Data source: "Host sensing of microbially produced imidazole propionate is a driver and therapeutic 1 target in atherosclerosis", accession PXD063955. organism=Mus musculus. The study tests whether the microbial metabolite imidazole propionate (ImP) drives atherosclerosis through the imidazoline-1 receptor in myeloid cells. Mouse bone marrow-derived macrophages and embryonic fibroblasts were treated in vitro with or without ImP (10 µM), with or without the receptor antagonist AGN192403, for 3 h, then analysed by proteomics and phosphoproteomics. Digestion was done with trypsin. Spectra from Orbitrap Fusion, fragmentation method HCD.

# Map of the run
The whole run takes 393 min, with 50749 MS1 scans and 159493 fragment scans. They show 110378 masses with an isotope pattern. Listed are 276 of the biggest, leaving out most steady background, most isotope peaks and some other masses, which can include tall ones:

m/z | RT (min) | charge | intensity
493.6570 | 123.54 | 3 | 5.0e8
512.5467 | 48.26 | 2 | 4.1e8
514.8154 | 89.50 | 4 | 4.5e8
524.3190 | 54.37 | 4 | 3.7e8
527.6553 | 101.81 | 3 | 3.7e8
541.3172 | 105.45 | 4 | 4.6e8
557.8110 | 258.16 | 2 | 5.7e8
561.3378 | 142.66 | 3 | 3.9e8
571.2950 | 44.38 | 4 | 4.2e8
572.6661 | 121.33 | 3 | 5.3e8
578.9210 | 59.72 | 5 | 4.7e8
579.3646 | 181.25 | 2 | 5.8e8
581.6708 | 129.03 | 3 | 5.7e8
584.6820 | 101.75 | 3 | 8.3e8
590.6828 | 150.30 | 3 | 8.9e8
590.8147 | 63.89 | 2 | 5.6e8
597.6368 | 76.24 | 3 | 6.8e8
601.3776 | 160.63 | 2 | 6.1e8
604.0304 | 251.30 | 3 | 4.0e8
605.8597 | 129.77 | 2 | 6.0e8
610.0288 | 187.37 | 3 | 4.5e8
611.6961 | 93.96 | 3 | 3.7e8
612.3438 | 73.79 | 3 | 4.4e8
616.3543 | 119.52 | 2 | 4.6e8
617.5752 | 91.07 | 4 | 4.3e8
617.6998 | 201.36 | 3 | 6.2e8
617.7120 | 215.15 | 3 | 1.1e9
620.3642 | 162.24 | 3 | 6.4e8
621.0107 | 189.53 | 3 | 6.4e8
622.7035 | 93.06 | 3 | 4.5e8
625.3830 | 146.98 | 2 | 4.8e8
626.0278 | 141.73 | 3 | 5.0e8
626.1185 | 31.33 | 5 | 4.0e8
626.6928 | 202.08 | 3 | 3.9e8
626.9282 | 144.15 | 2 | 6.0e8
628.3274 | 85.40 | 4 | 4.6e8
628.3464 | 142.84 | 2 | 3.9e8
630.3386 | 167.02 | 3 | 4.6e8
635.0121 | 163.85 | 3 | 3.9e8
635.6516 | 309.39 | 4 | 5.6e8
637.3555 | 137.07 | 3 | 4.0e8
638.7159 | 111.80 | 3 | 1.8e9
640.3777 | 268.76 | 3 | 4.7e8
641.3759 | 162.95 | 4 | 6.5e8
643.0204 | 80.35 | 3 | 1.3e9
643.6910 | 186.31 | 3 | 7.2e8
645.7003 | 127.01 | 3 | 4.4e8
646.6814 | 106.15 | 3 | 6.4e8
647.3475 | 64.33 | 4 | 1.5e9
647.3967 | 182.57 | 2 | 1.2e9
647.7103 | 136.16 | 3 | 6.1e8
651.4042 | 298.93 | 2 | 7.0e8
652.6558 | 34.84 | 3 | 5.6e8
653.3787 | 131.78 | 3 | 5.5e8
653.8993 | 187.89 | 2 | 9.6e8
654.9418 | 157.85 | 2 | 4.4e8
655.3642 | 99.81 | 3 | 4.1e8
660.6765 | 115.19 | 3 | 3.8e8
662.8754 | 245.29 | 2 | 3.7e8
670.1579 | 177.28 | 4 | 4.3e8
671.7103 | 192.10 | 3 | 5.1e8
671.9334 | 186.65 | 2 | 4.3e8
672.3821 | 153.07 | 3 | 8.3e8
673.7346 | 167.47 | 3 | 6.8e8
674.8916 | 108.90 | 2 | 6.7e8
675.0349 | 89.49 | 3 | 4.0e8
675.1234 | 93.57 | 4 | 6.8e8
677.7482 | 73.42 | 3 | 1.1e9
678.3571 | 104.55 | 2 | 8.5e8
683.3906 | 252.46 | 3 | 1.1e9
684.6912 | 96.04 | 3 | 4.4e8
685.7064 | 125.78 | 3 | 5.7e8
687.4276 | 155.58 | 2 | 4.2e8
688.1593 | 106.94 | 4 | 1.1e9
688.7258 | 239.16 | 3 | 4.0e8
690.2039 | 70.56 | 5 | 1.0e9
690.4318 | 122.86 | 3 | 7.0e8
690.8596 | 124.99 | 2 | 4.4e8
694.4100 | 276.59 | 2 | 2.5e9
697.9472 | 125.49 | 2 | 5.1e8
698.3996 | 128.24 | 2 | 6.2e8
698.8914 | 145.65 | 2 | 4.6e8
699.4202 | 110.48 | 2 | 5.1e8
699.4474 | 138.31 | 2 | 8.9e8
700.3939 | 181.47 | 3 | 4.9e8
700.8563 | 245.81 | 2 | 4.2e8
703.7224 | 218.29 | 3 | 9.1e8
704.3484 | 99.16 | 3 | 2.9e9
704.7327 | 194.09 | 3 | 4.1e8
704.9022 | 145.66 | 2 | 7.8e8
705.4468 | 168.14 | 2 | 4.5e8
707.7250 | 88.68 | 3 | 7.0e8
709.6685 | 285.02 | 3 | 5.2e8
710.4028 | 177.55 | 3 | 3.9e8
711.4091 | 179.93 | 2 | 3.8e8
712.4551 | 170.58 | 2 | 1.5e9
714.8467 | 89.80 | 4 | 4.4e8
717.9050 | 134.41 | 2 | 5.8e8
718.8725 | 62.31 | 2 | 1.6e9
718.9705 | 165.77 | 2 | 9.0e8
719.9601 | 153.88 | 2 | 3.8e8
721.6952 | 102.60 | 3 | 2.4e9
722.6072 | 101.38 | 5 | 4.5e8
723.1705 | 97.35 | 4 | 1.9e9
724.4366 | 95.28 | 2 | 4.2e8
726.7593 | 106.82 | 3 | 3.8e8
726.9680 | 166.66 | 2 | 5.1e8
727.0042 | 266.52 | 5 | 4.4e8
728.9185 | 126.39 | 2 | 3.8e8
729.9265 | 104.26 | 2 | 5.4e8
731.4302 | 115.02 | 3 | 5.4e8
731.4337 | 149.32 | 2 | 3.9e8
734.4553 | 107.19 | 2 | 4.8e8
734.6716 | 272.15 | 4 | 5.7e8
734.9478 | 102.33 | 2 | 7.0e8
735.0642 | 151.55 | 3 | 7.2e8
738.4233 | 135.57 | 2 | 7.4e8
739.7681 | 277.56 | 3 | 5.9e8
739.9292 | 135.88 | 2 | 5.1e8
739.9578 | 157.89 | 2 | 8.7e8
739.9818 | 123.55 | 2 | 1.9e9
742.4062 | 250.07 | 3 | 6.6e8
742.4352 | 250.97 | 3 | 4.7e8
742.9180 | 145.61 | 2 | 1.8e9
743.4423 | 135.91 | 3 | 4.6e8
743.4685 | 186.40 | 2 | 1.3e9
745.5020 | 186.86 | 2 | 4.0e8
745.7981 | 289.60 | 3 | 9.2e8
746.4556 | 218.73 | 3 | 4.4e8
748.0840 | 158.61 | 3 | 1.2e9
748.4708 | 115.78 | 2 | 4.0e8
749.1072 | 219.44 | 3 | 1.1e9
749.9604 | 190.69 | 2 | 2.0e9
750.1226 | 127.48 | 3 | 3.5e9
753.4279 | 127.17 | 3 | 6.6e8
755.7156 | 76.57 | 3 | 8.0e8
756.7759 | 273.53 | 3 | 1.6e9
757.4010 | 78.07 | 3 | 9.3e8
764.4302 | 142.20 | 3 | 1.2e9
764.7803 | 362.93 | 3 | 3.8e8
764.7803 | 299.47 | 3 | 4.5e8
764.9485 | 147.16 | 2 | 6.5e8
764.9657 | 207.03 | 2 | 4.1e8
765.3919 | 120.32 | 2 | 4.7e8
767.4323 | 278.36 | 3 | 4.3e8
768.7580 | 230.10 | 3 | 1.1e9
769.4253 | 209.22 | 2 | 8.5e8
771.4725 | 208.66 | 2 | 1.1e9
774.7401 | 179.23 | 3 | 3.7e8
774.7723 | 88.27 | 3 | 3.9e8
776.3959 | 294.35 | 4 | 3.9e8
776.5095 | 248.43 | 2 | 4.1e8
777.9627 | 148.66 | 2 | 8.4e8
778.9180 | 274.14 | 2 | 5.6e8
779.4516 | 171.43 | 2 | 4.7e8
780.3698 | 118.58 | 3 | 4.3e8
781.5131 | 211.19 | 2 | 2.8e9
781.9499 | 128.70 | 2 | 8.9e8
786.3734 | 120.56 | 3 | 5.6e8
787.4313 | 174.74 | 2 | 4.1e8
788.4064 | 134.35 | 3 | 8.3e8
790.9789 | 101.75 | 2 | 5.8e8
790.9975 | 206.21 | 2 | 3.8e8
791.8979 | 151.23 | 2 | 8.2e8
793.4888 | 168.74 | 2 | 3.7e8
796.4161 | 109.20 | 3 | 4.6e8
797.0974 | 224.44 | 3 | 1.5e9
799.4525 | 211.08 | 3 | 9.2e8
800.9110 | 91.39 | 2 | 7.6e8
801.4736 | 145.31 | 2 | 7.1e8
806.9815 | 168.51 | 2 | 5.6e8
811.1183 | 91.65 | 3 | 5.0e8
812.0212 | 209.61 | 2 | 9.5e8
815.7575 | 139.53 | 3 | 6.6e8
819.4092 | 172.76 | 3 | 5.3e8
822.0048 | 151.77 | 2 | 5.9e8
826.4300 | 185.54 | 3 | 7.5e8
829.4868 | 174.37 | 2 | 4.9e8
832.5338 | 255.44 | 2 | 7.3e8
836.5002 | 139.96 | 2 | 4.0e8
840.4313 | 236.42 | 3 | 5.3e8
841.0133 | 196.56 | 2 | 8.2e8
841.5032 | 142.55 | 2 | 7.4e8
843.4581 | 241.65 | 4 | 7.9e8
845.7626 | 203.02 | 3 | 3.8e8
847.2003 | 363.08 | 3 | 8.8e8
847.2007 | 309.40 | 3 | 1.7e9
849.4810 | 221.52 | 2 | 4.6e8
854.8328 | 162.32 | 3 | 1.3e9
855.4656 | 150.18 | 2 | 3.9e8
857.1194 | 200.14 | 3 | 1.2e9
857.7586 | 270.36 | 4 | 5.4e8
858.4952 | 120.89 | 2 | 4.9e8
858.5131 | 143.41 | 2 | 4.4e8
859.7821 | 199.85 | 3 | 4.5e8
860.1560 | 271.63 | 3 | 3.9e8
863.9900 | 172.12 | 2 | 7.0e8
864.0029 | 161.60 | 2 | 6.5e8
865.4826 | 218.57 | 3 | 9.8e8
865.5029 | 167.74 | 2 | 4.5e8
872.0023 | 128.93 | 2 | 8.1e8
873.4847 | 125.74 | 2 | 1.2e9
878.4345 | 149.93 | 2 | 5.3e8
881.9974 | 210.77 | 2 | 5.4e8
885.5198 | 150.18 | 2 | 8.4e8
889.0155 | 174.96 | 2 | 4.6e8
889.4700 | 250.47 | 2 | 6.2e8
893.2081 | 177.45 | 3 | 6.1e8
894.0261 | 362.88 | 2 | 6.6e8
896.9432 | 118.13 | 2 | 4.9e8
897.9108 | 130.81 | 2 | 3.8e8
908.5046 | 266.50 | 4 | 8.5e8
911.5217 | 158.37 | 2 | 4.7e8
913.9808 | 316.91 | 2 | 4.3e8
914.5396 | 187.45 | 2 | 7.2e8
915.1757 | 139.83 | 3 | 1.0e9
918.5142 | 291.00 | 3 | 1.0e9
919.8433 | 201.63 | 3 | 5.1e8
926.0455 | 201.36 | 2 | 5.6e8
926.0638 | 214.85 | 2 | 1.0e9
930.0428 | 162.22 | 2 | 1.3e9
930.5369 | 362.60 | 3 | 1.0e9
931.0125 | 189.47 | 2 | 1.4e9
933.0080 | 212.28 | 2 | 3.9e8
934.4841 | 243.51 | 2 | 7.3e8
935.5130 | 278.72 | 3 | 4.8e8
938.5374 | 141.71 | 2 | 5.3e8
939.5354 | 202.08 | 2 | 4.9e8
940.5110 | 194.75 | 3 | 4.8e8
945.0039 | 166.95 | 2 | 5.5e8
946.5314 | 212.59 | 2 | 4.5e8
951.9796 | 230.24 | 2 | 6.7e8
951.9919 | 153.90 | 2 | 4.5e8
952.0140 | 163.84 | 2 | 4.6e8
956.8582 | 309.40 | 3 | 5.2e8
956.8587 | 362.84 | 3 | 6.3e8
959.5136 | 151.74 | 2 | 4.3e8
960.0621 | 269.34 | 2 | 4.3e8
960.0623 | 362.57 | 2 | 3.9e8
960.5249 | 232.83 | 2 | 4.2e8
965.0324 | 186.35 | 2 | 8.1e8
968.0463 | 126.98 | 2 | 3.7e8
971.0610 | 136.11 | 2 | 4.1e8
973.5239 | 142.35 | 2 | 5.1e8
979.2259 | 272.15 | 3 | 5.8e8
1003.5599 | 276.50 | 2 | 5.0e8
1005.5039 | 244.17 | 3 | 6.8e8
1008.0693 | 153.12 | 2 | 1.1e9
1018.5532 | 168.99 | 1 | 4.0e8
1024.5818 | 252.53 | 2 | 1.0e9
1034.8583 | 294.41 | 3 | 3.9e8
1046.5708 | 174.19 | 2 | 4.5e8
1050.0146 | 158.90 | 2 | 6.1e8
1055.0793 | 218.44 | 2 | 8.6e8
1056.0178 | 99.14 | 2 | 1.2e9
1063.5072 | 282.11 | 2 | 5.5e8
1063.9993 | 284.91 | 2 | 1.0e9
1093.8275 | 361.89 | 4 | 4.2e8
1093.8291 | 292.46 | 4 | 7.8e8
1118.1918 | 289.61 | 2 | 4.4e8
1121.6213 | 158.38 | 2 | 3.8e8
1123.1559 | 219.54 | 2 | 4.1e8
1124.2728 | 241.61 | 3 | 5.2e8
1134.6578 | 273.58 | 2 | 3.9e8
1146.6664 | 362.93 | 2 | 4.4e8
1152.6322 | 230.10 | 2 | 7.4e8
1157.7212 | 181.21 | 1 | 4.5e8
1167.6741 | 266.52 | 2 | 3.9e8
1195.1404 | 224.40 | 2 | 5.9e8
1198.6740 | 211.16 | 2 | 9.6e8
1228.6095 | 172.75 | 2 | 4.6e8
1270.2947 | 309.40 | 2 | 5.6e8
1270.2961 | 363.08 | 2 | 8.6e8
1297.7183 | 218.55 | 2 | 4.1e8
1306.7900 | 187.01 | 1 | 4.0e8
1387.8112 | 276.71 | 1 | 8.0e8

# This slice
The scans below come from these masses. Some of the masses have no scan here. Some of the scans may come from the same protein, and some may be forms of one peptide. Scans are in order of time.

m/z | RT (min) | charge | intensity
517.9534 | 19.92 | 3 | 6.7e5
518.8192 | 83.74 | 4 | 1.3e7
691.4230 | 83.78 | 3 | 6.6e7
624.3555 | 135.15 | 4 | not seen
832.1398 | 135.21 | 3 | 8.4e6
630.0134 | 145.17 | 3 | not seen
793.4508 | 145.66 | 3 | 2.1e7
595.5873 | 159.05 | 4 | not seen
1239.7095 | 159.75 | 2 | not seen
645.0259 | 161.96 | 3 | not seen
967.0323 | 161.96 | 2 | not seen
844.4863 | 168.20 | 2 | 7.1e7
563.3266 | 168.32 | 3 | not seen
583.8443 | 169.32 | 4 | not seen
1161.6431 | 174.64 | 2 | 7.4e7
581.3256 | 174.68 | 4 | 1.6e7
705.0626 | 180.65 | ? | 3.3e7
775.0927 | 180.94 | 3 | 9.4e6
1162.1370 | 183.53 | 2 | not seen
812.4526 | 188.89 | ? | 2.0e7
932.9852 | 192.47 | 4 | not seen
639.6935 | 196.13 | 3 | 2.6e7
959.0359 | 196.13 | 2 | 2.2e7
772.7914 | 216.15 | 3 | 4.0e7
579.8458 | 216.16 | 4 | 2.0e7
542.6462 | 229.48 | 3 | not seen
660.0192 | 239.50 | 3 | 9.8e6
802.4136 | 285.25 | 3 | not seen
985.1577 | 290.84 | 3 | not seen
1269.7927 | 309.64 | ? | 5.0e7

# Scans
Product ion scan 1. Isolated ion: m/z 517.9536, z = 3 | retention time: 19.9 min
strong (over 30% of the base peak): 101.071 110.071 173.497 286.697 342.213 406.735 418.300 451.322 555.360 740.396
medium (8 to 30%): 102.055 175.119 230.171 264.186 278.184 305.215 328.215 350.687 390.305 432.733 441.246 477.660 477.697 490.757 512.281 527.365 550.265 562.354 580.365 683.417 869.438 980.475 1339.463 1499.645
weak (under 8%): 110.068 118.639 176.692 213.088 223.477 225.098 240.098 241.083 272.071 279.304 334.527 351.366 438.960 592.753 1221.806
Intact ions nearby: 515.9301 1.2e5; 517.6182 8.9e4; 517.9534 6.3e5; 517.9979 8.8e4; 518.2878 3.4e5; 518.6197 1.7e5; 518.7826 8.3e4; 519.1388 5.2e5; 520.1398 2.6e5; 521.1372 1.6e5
Call: [+304.2071]-LHQEC[+57.0215]EK[+304.2071] (confident, 99%)
From: Heat shock protein 105 kDa (Hsph1, Q61699)
Annotated peaks: {"101.071": "imm(Q)", "102.055": "imm(E)", "110.071": "imm(H)", "278.184": "b2++", "305.215": "intact tag", "342.213": "b3++", "390.305": "a1", "406.735": "b4++", "418.300": "b1", "451.322": "y1", "512.281": "parent-NH3+++", "527.365": "a2", "555.360": "b2", "562.354": "y2-H2O", "580.365": "y2", "683.417": "b3", "740.396": "y3", "869.438": "y4", "980.475": "y5-NH3"}

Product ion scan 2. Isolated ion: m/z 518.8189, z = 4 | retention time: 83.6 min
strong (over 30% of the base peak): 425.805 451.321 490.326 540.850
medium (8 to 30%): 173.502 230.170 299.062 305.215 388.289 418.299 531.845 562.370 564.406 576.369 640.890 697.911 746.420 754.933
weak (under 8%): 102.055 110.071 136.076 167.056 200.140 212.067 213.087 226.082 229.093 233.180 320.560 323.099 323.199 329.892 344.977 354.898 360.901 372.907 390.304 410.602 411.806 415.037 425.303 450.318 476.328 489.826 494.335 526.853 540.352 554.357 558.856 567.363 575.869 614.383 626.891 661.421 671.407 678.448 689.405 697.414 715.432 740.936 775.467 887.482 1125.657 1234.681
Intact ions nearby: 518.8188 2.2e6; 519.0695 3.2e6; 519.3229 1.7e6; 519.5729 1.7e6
Call: [+304.2071]-LK[+304.2071]ETAENNLK[+304.2071] (confident, 99%)
From: Heat shock protein 105 kDa (Hsph1, Q61699)
Annotated peaks: {"102.055": "imm(E)", "229.093": "int. NN", "305.215": "intact tag", "390.304": "a1", "418.299": "b1", "425.805": "b2++", "451.321": "y1", "490.326": "b3++", "531.845": "b4-H2O++", "540.850": "b4++", "564.406": "y2", "567.363": "b5-H2O++", "576.369": "b5++", "640.890": "b6++", "661.421": "y3-NH3", "678.448": "y3", "689.405": "b7-NH3++", "697.911": "b7++", "746.420": "b8-NH3++", "754.933": "b8++", "775.467": "y4-NH3"}

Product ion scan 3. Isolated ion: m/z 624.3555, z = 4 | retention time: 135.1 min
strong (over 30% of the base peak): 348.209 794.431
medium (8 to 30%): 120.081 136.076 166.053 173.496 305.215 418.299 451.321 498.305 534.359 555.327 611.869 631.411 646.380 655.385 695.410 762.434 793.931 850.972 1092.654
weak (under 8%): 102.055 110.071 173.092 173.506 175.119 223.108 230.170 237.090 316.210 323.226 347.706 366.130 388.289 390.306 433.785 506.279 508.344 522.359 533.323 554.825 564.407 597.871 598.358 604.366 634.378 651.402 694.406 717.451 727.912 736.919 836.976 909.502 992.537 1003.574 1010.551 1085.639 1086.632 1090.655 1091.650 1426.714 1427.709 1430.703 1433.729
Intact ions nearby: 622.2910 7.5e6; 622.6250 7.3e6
Call: [+304.2071]-EK[+304.2071]ENLSYDLVPM[+15.9949]K[+304.2071] (confident, 99%)
From: Heat shock protein 105 kDa (Hsph1, Q61699)
Annotated peaks: {"102.055": "imm(E)", "136.076": "imm(Y)", "305.215": "intact tag", "316.210": "y3-CH4SO++", "348.209": "y3++", "366.130": "int. SYD", "433.785": "b2++", "451.321": "y1", "498.305": "b3++", "534.359": "y2-CH4SO", "555.327": "b4++", "598.358": "y2", "611.869": "b5++", "631.411": "y3-CH4SO", "646.380": "b6-H2O++", "655.385": "b6++", "695.410": "y3", "727.912": "b7-H2O++", "736.919": "b7++", "794.431": "b8++", "850.972": "b9++"}

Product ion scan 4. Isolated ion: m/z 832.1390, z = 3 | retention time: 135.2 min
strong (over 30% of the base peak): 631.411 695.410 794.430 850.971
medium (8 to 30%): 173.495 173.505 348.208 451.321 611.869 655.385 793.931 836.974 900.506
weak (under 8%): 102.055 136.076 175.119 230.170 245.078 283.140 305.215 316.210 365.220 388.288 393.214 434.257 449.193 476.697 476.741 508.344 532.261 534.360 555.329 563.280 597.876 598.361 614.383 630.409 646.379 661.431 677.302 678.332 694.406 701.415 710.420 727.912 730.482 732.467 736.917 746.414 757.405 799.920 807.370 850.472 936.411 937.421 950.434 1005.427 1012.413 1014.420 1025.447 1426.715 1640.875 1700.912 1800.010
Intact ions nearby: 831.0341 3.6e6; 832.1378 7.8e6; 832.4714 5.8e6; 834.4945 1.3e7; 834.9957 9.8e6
The same neutral mass as scan 3, at another charge and at about the same time. Shared peaks include scan 3's b6++, b7++, b8++, b9++, y1, y2, y3 and y3++.
Call: [+304.2071]-EK[+304.2071]ENLSYDLVPM[+15.9949]K[+304.2071] (confident, 99%)
From: Heat shock protein 105 kDa (Hsph1, Q61699)
Annotated peaks: {"102.055": "imm(E)", "136.076": "imm(Y)", "305.215": "intact tag", "316.210": "y3-CH4SO++", "348.208": "y3++", "434.257": "b1", "451.321": "y1", "534.360": "y2-CH4SO", "555.329": "b4++", "598.361": "y2", "611.869": "b5++", "631.411": "y3-CH4SO", "646.379": "b6-H2O++", "655.385": "b6++", "695.410": "y3", "727.912": "b7-H2O++", "730.482": "y4-CH4SO", "736.917": "b7++", "794.430": "b8++", "850.971": "b9++", "900.506": "b10++", "1800.010": "b10"}
Likely co-fragmented peptide: [+304.2071]-EDEEESLNEVGYDDIGGC[+57.0215]R (3+, m/z 830.70): y1 175.119, y4 449.193, y6 677.302, b3 678.332, b4 807.370, b5 936.411, y9 1012.413

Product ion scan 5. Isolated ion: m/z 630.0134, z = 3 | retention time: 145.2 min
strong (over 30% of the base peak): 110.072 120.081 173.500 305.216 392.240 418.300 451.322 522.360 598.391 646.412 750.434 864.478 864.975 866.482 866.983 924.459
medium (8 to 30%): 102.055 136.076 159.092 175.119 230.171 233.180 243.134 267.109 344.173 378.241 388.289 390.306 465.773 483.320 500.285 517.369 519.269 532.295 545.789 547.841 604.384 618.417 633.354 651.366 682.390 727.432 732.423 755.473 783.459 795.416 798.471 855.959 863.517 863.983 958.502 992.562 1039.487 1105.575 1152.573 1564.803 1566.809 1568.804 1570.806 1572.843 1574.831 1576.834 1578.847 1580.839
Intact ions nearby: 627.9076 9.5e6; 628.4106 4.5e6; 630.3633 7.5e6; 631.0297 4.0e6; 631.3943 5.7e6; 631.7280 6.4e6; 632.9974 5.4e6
Call: [+304.2071]-LVEHFC[+57.0215]AEFK[+304.2071] (confident, 99%)
From: Heat shock protein 105 kDa (Hsph1, Q61699)
Annotated peaks: {"102.055": "imm(E)", "110.072": "imm(H)", "120.081": "imm(F)", "305.216": "intact tag", "390.306": "a1", "392.240": "b4++", "418.300": "b1", "451.322": "y1", "465.773": "b5++", "517.369": "b2", "545.789": "b6++", "598.391": "y2", "618.417": "a3", "646.412": "b3", "727.432": "y3", "798.471": "y4", "958.502": "y5", "1105.575": "y6"}
Likely co-fragmented peptide: [+304.2071]-TASSVIELTC[+57.0215]AK[+304.2071] (3+, m/z 630.03): y2 522.360, b4 651.366, y3 682.390, b5 750.434, b6 863.517, b7 992.562

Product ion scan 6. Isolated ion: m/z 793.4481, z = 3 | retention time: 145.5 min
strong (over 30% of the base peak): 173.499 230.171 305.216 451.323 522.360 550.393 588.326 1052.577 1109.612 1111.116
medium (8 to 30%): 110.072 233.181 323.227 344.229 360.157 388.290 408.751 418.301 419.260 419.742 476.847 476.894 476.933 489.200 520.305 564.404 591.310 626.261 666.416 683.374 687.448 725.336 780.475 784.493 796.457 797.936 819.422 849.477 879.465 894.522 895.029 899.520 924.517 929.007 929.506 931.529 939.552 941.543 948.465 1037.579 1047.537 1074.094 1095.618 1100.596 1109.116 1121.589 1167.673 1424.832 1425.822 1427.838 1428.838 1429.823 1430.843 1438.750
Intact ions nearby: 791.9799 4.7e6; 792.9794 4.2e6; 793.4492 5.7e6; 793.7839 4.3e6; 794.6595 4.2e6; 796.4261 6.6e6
Call: [+304.2071]-NGDLDEVK[+304.2071]DYVAK[+304.2071] (confident, 99%)
From: Myotrophin (Mtpn, P62774)
Annotated peaks: {"305.216": "intact tag", "419.260": "b1", "451.323": "y1", "522.360": "y2", "591.310": "b3", "666.416": "y6++", "780.475": "y8++", "784.493": "y4", "797.936": "b9++", "819.422": "b5", "879.465": "b10++", "894.522": "y10++", "895.029": "y10++ 13C", "899.520": "y5", "929.007": "b11++", "929.506": "b11++ 13C", "948.465": "b6", "1047.537": "b7"}

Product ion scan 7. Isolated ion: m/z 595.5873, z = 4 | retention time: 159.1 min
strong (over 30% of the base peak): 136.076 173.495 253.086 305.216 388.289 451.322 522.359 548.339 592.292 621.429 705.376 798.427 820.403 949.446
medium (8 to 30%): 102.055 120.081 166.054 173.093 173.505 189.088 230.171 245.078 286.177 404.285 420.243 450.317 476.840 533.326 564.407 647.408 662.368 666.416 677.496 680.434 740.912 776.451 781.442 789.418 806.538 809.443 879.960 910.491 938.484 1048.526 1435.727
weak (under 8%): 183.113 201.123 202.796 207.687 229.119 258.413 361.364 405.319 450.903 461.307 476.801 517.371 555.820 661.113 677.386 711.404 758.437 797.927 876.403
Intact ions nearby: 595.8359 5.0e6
Against scan 6, this peptide measures about 1.00 Da heavier. The peaks in common include that scan's y1, y2 and y6++. Shifted by that mass, divided by the ion's charge: that scan's b5 to 820.403, b6 to 949.446, b7 to 1048.526, b9++ to 798.427, b10++ to 879.960.
Call: [+304.2071]-N[+0.9840]GDLDEVK[+304.2071]DYVAK[+304.2071] (confident, 99%)
From: Myotrophin (Mtpn, P62774)
Annotated peaks: {"102.055": "imm(E)", "136.076": "imm(Y)", "201.123": "int. DL-CO", "229.119": "int. DL", "245.078": "int. DE", "305.216": "intact tag", "420.243": "b1", "451.322": "y1", "522.359": "y2", "548.339": "int. K[+304.2071]D", "592.292": "b3", "621.429": "y3", "647.408": "int. VK[+304.2071]D", "666.416": "y6++", "677.386": "a4", "705.376": "b4", "711.404": "int. K[+304.2071]DY", "740.912": "b8++", "776.451": "int. DEVK[+304.2071]", "789.418": "b9-H2O++", "798.427": "b9++", "820.403": "b5", "879.960": "b10++", "949.446": "b6", "1048.526": "b7"}

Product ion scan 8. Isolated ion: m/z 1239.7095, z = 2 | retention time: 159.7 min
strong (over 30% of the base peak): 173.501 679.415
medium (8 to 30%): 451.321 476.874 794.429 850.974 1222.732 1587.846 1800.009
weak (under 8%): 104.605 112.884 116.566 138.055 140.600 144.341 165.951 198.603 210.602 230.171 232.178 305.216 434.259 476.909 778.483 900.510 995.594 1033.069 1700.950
Against scan 3, the neutral mass is about 15.99 Da lighter. The peaks in common include scan 3's b8++, b9++ and y1. Shifted by that mass: scan 3's y3 to 679.415.
Call: [+304.2071]-EK[+304.2071]ENLSYDLVPMK[+304.2071] (confident, 99%)
From: Heat shock protein 105 kDa (Hsph1, Q61699)
Annotated peaks: {"305.216": "intact tag", "434.259": "b1", "451.321": "y1", "679.415": "y3", "778.483": "y4", "794.429": "b8++", "850.974": "b9++", "900.510": "b10++", "1222.732": "b5", "1587.846": "b8", "1700.950": "b9", "1800.009": "b10"}

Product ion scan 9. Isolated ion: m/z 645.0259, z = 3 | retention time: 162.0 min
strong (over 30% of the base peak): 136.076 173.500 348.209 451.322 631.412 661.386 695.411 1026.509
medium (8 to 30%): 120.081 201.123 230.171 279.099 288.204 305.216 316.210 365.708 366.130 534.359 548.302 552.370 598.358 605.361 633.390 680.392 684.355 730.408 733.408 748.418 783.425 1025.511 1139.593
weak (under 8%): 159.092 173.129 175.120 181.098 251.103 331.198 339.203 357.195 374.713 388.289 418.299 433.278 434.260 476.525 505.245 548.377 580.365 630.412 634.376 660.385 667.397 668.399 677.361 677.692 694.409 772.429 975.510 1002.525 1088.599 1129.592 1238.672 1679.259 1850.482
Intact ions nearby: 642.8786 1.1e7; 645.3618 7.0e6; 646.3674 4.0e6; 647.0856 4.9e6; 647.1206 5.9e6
Compared with scan 3, the neutral mass is about 561.34 Da lighter. The peaks in common include that scan's y1, y2, y3 and y3++.
Call: [+304.2071]-ENLSYDLVPM[+15.9949]K[+304.2071] (confident, 99%)
From: Heat shock protein 105 kDa (Hsph1, Q61699)
Annotated peaks: {"136.076": "imm(Y)", "173.129": "int. LS-CO", "201.123": "int. LS", "251.103": "int. SY", "279.099": "int. YD", "305.216": "intact tag", "316.210": "y3-CH4SO++", "348.209": "y3++", "366.130": "int. SYD", "434.260": "b1", "451.322": "y1", "534.359": "y2-CH4SO", "548.302": "b2", "598.358": "y2", "631.412": "y3-CH4SO", "633.390": "a3", "661.386": "b3", "695.411": "y3", "730.408": "b4-H2O", "748.418": "b4", "1026.509": "b6", "1139.593": "b7", "1238.672": "b8"}

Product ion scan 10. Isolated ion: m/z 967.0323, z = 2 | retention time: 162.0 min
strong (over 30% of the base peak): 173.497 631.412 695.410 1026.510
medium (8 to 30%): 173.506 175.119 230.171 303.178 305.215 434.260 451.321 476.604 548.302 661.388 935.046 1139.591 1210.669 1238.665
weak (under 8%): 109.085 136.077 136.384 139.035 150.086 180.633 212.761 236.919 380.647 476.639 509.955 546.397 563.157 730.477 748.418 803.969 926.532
Same neutral mass as scan 9, in a different charge state and at about the same time. Shared peaks include that scan's b2, b3, b4, b6, b7, b8, y1 and y3.
Call: [+304.2071]-ENLSYDLVPM[+15.9949]K[+304.2071] (confident, 99%)
From: Heat shock protein 105 kDa (Hsph1, Q61699)
Annotated peaks: {"136.077": "imm(Y)", "305.215": "intact tag", "434.260": "b1", "451.321": "y1", "548.302": "b2", "631.412": "y3-CH4SO", "661.388": "b3", "695.410": "y3", "730.477": "y4-CH4SO", "748.418": "b4", "1026.510": "b6", "1139.591": "b7", "1210.669": "a8", "1238.665": "b8"}

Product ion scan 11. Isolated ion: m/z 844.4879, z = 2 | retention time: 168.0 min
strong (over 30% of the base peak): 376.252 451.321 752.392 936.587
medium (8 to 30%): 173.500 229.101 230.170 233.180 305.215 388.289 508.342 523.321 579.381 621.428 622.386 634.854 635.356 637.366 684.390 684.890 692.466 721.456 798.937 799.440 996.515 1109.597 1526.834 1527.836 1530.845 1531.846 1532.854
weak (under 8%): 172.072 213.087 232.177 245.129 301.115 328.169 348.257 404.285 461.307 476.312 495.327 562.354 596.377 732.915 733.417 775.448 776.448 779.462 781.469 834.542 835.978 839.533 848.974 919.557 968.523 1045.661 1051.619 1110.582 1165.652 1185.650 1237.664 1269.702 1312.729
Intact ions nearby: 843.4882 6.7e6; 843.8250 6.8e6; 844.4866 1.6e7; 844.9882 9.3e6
Call: [+304.2071]-AFNDPFIQK[+304.2071] (confident, 99%)
From: Heat shock protein 105 kDa (Hsph1, Q61699)
Annotated peaks: {"213.087": "int. DP", "245.129": "int. PF", "305.215": "intact tag", "348.257": "a1", "376.252": "b1", "451.321": "y1", "495.327": "a2", "523.321": "b2", "562.354": "y2-NH3", "579.381": "y2", "637.366": "b3", "692.466": "y3", "752.392": "b4", "835.978": "parent-NH3++", "839.533": "y4", "919.557": "y5-NH3", "936.587": "y5", "968.523": "a6", "996.515": "b6", "1051.619": "y6", "1109.597": "b7", "1165.652": "y7", "1237.664": "b8", "1312.729": "y8"}

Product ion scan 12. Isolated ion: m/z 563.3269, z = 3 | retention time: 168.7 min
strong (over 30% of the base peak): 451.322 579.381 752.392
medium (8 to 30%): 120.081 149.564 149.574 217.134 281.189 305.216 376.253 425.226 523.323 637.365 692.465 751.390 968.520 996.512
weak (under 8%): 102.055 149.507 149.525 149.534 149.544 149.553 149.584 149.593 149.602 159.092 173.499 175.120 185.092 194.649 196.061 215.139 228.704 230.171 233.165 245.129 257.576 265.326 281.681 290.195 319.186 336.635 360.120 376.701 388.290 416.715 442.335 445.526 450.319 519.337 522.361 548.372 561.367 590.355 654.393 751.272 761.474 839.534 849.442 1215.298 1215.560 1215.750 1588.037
Same neutral mass as scan 11, in a different charge state. The peaks in common include scan 11's b2, b3, b4, b6, y1, y2, y3 and y4.
Call: [+304.2071]-AFNDPFIQK[+304.2071] (confident, 99%)
From: Heat shock protein 105 kDa (Hsph1, Q61699)
Annotated peaks: {"120.081": "imm(F)", "217.134": "int. PF-CO", "245.129": "int. PF", "281.681": "y2-NH3++", "290.195": "y2++", "305.216": "intact tag", "376.253": "b1", "451.322": "y1", "523.323": "b2", "561.367": "y2-H2O", "579.381": "y2", "637.365": "b3", "692.465": "y3", "752.392": "b4", "839.534": "y4", "849.442": "b5", "968.520": "a6", "996.512": "b6"}

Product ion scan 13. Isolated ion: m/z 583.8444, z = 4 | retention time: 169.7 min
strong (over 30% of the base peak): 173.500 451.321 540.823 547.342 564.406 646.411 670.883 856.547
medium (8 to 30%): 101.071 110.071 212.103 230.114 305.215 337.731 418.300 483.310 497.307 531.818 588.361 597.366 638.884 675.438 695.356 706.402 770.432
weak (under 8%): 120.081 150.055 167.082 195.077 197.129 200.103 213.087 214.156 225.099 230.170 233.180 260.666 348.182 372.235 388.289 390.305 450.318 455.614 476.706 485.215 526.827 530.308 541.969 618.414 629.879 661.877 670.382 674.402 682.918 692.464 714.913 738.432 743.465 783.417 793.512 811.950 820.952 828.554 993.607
Call: [+304.2071]-IEVPLHSLM[+15.9949]AQTQLK[+304.2071] (confident, 99%)
From: Heat shock protein 105 kDa (Hsph1, Q61699)
Annotated peaks: {"101.071": "imm(Q)", "110.071": "imm(H)", "197.129": "int. VP", "200.103": "int. AQ", "212.103": "int. QT-H2O", "225.099": "int. HS", "230.114": "int. QT", "305.215": "intact tag", "390.305": "a1", "418.300": "b1", "451.321": "y1", "485.215": "int. HSLM[+15.9949]", "497.307": "b6++", "531.818": "b7-H2O++", "540.823": "b7++", "547.342": "b2", "564.406": "y2", "588.361": "b8-H2O++", "597.366": "b8++", "618.414": "a3", "646.411": "b3", "661.877": "b9-H2O++", "670.382": "y9++", "670.883": "b9++", "675.438": "y3-NH3", "692.464": "y3", "695.356": "int. PLHSLM[+15.9949]", "706.402": "b10++", "743.465": "b4", "770.432": "b11++", "793.512": "y4", "811.950": "b12-H2O++", "820.952": "b12++", "828.554": "a5", "856.547": "b5", "993.607": "b6"}

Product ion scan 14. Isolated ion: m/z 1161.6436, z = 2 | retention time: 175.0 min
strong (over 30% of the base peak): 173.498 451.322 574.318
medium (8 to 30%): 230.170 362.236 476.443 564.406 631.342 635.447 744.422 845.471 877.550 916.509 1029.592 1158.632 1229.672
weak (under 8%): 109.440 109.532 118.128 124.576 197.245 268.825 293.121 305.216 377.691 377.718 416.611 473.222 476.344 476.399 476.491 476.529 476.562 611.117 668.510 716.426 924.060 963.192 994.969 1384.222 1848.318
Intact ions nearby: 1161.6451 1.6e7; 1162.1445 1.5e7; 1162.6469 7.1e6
Call: [+304.2071]-GPDGLTALEATDNQAIK[+304.2071] (confident, 99%)
From: Myotrophin (Mtpn, P62774)
Annotated peaks: {"305.216": "intact tag", "362.236": "b1", "451.322": "y1", "564.406": "y2", "574.318": "b3", "631.342": "b4", "635.447": "y3", "716.426": "a5", "744.422": "b5", "845.471": "b6", "877.550": "y5", "916.509": "b7", "1029.592": "b8", "1158.632": "b9", "1229.672": "b10"}

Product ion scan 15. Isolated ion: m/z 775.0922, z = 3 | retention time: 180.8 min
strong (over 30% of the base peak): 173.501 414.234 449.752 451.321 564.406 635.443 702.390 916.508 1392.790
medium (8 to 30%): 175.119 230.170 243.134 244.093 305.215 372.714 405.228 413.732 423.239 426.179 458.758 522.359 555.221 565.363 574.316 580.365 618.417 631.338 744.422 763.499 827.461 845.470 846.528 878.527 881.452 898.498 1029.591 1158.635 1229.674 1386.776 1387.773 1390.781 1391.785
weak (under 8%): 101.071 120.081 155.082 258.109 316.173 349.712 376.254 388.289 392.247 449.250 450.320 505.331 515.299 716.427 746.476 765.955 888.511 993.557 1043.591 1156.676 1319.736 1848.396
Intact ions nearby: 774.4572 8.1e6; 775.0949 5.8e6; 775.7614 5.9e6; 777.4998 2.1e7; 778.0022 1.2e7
Against scan 14, the neutral mass is about 0.98 Da heavier. Recurring here: scan 14's b6, b7, b8, b9, b10, y1, y2 and y3. Shifted by that mass: that scan's y5 to 878.527.
Call: [+304.2071]-GPDGLTALEATDN[+0.9840]QAIK[+304.2071] (fairly confident, 95%)
From: Myotrophin (Mtpn, P62774)
Annotated peaks: {"101.071": "imm(Q)", "243.134": "int. LE", "244.093": "int. N[+0.9840]Q", "305.215": "intact tag", "451.321": "y1", "564.406": "y2", "574.316": "b3", "618.417": "y3-NH3", "631.338": "b4", "635.443": "y3", "716.427": "a5", "744.422": "b5", "746.476": "y4-NH3", "763.499": "y4", "827.461": "b6-H2O", "845.470": "b6", "878.527": "y5", "888.511": "a7", "898.498": "b7-H2O", "916.508": "b7", "993.557": "y6", "1029.591": "b8", "1158.635": "b9", "1229.674": "b10"}

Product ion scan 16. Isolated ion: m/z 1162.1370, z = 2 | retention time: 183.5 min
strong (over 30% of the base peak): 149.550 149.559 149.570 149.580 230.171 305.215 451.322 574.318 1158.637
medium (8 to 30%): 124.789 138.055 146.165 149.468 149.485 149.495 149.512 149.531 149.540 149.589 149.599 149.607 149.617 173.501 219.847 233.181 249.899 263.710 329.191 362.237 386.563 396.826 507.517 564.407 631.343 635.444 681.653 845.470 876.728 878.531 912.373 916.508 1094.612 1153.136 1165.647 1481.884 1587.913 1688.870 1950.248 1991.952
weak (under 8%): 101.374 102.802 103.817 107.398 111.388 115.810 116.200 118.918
The same neutral mass as scan 15, at another charge, but 3 min later. A modification may sit on another residue here, which would move the fragments between the two sites. Recurring here: that scan's b4, b6, b7, b9, y1, y2, y3 and y5.
Call: [+304.2071]-GPDGLTALEATDNQ[+0.9840]AIK[+304.2071] (leaning, 65%); alternatively [+304.2071]-GPDGLTALEATDN[+0.9840]QAIK[+304.2071] (doubtful, 35%)
Too few site-determining ions to place the modification firmly.
From: Myotrophin (Mtpn, P62774)
Annotated peaks for the first candidate: {"305.215": "intact tag", "362.237": "b1", "451.322": "y1", "564.407": "y2", "574.318": "b3", "631.343": "b4", "635.444": "y3", "845.470": "b6", "878.531": "y5", "916.508": "b7", "1094.612": "y7", "1153.136": "parent-H2O++", "1158.637": "b9", "1165.647": "y8"}

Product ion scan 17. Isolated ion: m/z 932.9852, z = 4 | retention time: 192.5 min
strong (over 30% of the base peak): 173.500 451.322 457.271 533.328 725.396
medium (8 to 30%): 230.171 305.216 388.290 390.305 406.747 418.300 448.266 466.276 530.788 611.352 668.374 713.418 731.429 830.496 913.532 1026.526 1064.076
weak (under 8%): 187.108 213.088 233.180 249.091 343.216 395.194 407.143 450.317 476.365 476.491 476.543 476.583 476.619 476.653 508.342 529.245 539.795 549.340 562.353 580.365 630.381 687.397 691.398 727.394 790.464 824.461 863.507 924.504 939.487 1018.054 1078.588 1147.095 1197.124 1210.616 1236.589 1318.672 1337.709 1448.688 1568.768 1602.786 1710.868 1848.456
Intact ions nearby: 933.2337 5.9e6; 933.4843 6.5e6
Call: no peptide assigned
Seems to contain ions of: [+304.2071]-IDPTVTM[+15.9949]MQVEEK[+304.2071]PDVTYSDVGGC[+57.0215]K[+304.2071] (4+, m/z 932.73): y1 451.322, b2 533.328, y2 611.352, b3 630.381, y3 668.374, y4 725.396, b4 731.429, y5 824.461, b5 830.496, y6 939.487, y7 1026.526

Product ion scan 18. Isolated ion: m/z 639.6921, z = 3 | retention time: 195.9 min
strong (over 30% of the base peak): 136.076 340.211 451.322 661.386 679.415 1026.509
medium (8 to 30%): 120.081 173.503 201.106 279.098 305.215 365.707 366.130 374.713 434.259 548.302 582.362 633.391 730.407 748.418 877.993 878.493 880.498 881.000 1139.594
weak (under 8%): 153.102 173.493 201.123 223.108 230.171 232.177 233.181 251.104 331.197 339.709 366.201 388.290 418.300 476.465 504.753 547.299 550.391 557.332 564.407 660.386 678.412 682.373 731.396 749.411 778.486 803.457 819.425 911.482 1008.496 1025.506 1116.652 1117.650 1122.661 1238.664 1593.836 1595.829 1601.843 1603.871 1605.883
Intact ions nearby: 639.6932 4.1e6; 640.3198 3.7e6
Against scan 10, the neutral mass is about 16.00 Da lighter. The peaks in common include that scan's b1, b2, b3, b4, b6, b7, b8 and y1. Shifted by that mass: scan 10's y3 to 679.415.
Call: [+304.2071]-ENLSYDLVPMK[+304.2071] (confident, 99%)
From: Heat shock protein 105 kDa (Hsph1, Q61699)
Annotated peaks: {"136.076": "imm(Y)", "201.123": "int. LS", "223.108": "int. SY-CO", "251.104": "int. SY", "279.098": "int. YD", "305.215": "intact tag", "340.211": "y3++", "366.130": "int. SYD", "434.259": "b1", "451.322": "y1", "548.302": "b2", "582.362": "y2", "633.391": "a3", "661.386": "b3", "679.415": "y3", "730.407": "b4-H2O", "731.396": "b4-NH3", "748.418": "b4", "778.486": "y4", "911.482": "b5", "1008.496": "b6-H2O", "1026.509": "b6", "1139.594": "b7", "1238.664": "b8"}

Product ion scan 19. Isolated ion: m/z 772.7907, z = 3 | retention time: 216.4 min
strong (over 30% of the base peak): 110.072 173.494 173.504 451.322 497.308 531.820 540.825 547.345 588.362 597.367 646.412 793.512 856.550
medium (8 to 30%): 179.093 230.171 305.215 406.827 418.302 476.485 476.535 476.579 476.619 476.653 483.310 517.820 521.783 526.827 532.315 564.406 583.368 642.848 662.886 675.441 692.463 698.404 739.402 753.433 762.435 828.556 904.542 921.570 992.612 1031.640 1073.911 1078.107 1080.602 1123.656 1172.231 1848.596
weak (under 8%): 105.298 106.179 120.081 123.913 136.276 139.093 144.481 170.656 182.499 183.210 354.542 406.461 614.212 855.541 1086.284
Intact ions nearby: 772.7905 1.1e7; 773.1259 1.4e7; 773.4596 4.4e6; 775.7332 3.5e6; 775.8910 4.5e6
Relative to scan 13, the neutral mass is about 16.00 Da lighter. The peaks in common include scan 13's b5, b6++, b7++, b8++, y1, y2, y3 and y4. Moved by the same mass, divided by the ion's charge: that scan's b9++ to 662.886, b10++ to 698.404, b11++ to 762.435.
Call: [+304.2071]-IEVPLHSLMAQTQLK[+304.2071] (confident, 99%)
From: Heat shock protein 105 kDa (Hsph1, Q61699)
Annotated peaks: {"110.072": "imm(H)", "305.215": "intact tag", "418.302": "b1", "451.322": "y1", "497.308": "b6++", "531.820": "b7-H2O++", "540.825": "b7++", "547.345": "b2", "564.406": "y2", "588.362": "b8-H2O++", "597.367": "b8++", "646.412": "b3", "662.886": "b9++", "675.441": "y3-NH3", "692.463": "y3", "698.404": "b10++", "753.433": "b11-H2O++", "762.435": "b11++", "793.512": "y4", "828.556": "a5", "856.550": "b5", "904.542": "y5-NH3", "921.570": "y5", "992.612": "y6", "1123.656": "y7"}

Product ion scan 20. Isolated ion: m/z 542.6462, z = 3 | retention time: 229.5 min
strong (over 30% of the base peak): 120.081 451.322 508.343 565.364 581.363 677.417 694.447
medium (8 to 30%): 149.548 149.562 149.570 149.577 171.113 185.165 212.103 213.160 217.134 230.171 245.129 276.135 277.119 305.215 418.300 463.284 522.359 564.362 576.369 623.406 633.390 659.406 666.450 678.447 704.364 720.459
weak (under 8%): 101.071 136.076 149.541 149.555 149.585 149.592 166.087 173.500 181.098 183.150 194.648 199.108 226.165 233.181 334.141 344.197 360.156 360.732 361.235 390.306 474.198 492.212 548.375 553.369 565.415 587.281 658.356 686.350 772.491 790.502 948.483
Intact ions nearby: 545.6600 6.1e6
Call: VLGTAFDPFLGGK[+304.2071] (confident, 99%)
From: Heat shock protein 105 kDa (Hsph1, Q61699)
Annotated peaks: {"120.081": "imm(F)", "185.165": "a2", "213.160": "b2", "226.165": "y1++", "305.215": "intact tag", "334.141": "int. AFD", "360.156": "int. FDP", "451.322": "y1", "508.343": "y2", "565.364": "y3", "678.447": "y4", "686.350": "b7-H2O", "704.364": "b7", "948.483": "b9"}

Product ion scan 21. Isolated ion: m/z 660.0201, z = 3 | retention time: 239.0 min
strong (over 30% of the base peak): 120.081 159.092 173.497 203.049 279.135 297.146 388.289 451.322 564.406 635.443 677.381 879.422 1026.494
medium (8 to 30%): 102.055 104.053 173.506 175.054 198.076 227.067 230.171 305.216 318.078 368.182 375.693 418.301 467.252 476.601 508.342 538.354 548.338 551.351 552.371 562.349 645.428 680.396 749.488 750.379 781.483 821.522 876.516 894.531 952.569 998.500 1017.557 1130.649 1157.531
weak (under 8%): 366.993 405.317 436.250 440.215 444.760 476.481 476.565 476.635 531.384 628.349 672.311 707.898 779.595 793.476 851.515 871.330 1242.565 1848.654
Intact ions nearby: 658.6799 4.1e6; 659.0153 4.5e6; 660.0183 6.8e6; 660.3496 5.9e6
Call: [+42.0106]-C[+57.0215]DK[+304.2071]EFMWALK[+304.2071] (confident, 99%)
From: Myotrophin (Mtpn, P62774)
Annotated peaks: {"102.055": "imm(E)", "104.053": "imm(M)", "120.081": "imm(F)", "159.092": "imm(W)", "175.054": "a1", "203.049": "b1", "305.216": "intact tag", "318.078": "b2", "375.693": "b3++", "440.215": "b4++", "451.322": "y1", "548.338": "int. DK[+304.2071]", "562.349": "int. K[+304.2071]E", "564.406": "y2", "635.443": "y3", "672.311": "b7++", "677.381": "int. DK[+304.2071]E", "750.379": "b3", "821.522": "y4", "879.422": "b4", "952.569": "y5", "998.500": "a5", "1026.494": "b5", "1157.531": "b6"}

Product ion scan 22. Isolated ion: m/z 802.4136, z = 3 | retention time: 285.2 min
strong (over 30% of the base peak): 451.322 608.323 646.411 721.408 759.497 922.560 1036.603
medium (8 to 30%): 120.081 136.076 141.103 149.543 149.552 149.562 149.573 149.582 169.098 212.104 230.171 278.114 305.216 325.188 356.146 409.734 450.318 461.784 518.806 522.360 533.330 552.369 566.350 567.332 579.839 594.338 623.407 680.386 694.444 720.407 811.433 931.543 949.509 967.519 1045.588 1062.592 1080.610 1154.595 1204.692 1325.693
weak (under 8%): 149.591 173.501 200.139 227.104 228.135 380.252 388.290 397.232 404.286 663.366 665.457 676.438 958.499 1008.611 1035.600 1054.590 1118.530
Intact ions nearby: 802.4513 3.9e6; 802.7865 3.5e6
Call: [+304.2071]-STDLPLNIEC[+57.0215]FMNDK[+304.2071] (confident, 99%)
From: Heat shock protein 105 kDa (Hsph1, Q61699)
Annotated peaks: {"120.081": "imm(F)", "305.216": "intact tag", "325.188": "int. PLN", "451.322": "y1", "566.350": "y2", "608.323": "b3", "663.366": "y3-NH3", "680.386": "y3", "721.408": "b4", "811.433": "y4", "931.543": "b6", "958.499": "y5", "1045.588": "b7", "1118.530": "y6"}

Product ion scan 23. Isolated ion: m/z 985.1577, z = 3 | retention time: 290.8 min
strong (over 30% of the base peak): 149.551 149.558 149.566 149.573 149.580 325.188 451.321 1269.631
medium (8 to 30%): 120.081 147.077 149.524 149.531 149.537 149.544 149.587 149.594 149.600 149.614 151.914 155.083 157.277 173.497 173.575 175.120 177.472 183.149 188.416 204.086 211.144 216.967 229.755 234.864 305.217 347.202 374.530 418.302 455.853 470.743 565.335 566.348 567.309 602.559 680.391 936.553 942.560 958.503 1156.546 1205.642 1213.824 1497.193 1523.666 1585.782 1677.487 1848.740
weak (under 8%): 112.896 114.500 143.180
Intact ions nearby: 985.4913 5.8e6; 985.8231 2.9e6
Against scan 22, this peptide measures about 548.23 Da heavier. The peaks in common include scan 22's y1, y2, y3 and y5. Shifted by that mass: scan 22's b3 to 1156.546 (b8 here), b4 to 1269.631 (b9 here).
Call: [+304.2071]-LM[+15.9949]SSNSTDLPLNIEC[+57.0215]FMNDK[+304.2071] (fairly confident, 90%)
From: Heat shock protein 105 kDa (Hsph1, Q61699)
Annotated peaks: {"120.081": "imm(F)", "305.217": "intact tag", "325.188": "int. PLN", "418.302": "b1", "451.321": "y1", "470.743": "y5-H2O++", "565.335": "b2", "566.348": "y2", "680.391": "y3", "958.503": "y5", "1156.546": "b8", "1205.642": "b9-CH4SO", "1269.631": "b9"}

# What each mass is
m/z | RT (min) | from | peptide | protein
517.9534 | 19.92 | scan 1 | [+304.2071]-LHQEC[+57.0215]EK[+304.2071] | Hsph1
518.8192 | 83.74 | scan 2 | [+304.2071]-LK[+304.2071]ETAENNLK[+304.2071] | Hsph1
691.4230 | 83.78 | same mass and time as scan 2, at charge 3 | [+304.2071]-LK[+304.2071]ETAENNLK[+304.2071] | Hsph1
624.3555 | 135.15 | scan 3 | [+304.2071]-EK[+304.2071]ENLSYDLVPM[+15.9949]K[+304.2071] | Hsph1
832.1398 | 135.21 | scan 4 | [+304.2071]-EK[+304.2071]ENLSYDLVPM[+15.9949]K[+304.2071] | Hsph1
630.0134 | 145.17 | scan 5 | [+304.2071]-LVEHFC[+57.0215]AEFK[+304.2071] | Hsph1
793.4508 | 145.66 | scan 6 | [+304.2071]-NGDLDEVK[+304.2071]DYVAK[+304.2071] | Mtpn
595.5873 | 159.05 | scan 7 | [+304.2071]-N[+0.9840]GDLDEVK[+304.2071]DYVAK[+304.2071] | Mtpn
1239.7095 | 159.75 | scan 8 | [+304.2071]-EK[+304.2071]ENLSYDLVPMK[+304.2071] | Hsph1
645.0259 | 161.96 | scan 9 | [+304.2071]-ENLSYDLVPM[+15.9949]K[+304.2071] | Hsph1
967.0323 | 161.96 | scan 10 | [+304.2071]-ENLSYDLVPM[+15.9949]K[+304.2071] | Hsph1
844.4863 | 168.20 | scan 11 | [+304.2071]-AFNDPFIQK[+304.2071] | Hsph1
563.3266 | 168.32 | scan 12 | [+304.2071]-AFNDPFIQK[+304.2071] | Hsph1
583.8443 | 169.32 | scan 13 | [+304.2071]-IEVPLHSLM[+15.9949]AQTQLK[+304.2071] | Hsph1
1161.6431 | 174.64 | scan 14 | [+304.2071]-GPDGLTALEATDNQAIK[+304.2071] | Mtpn
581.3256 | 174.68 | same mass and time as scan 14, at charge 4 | [+304.2071]-GPDGLTALEATDNQAIK[+304.2071] | Mtpn
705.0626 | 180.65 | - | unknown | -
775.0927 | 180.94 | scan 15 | [+304.2071]-GPDGLTALEATDN[+0.9840]QAIK[+304.2071] | Mtpn
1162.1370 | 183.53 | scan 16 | [+304.2071]-GPDGLTALEATDNQ[+0.9840]AIK[+304.2071] (site uncertain) | Mtpn
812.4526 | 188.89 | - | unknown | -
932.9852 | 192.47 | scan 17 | unknown | -
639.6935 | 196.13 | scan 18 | [+304.2071]-ENLSYDLVPMK[+304.2071] | Hsph1
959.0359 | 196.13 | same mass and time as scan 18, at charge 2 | [+304.2071]-ENLSYDLVPMK[+304.2071] | Hsph1
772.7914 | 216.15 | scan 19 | [+304.2071]-IEVPLHSLMAQTQLK[+304.2071] | Hsph1
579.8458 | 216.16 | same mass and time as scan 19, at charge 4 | [+304.2071]-IEVPLHSLMAQTQLK[+304.2071] | Hsph1
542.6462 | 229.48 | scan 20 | VLGTAFDPFLGGK[+304.2071] | Hsph1
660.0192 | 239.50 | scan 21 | [+42.0106]-C[+57.0215]DK[+304.2071]EFMWALK[+304.2071] | Mtpn
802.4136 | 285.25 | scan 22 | [+304.2071]-STDLPLNIEC[+57.0215]FMNDK[+304.2071] | Hsph1
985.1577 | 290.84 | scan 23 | [+304.2071]-LM[+15.9949]SSNSTDLPLNIEC[+57.0215]FMNDK[+304.2071] | Hsph1
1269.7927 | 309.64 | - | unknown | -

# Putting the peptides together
- Scans 1, 2, 3, 4, 5, 8, 9, 10, 11, 12, 13, 18, 19, 20, 22 and 23: 10 peptides of Heat shock protein 105 kDa (Hsph1, Q61699). These scans cover residues 74-95, 125-134, 222-234, 240-249, 266-272, 276-295 and 317-331 of its 858 residues.
- Scans 6, 7, 14, 15, 16 and 21: 3 peptides of Myotrophin (Mtpn, P62774). These scans cover residues 2-24 and 98-114 of its 118 residues.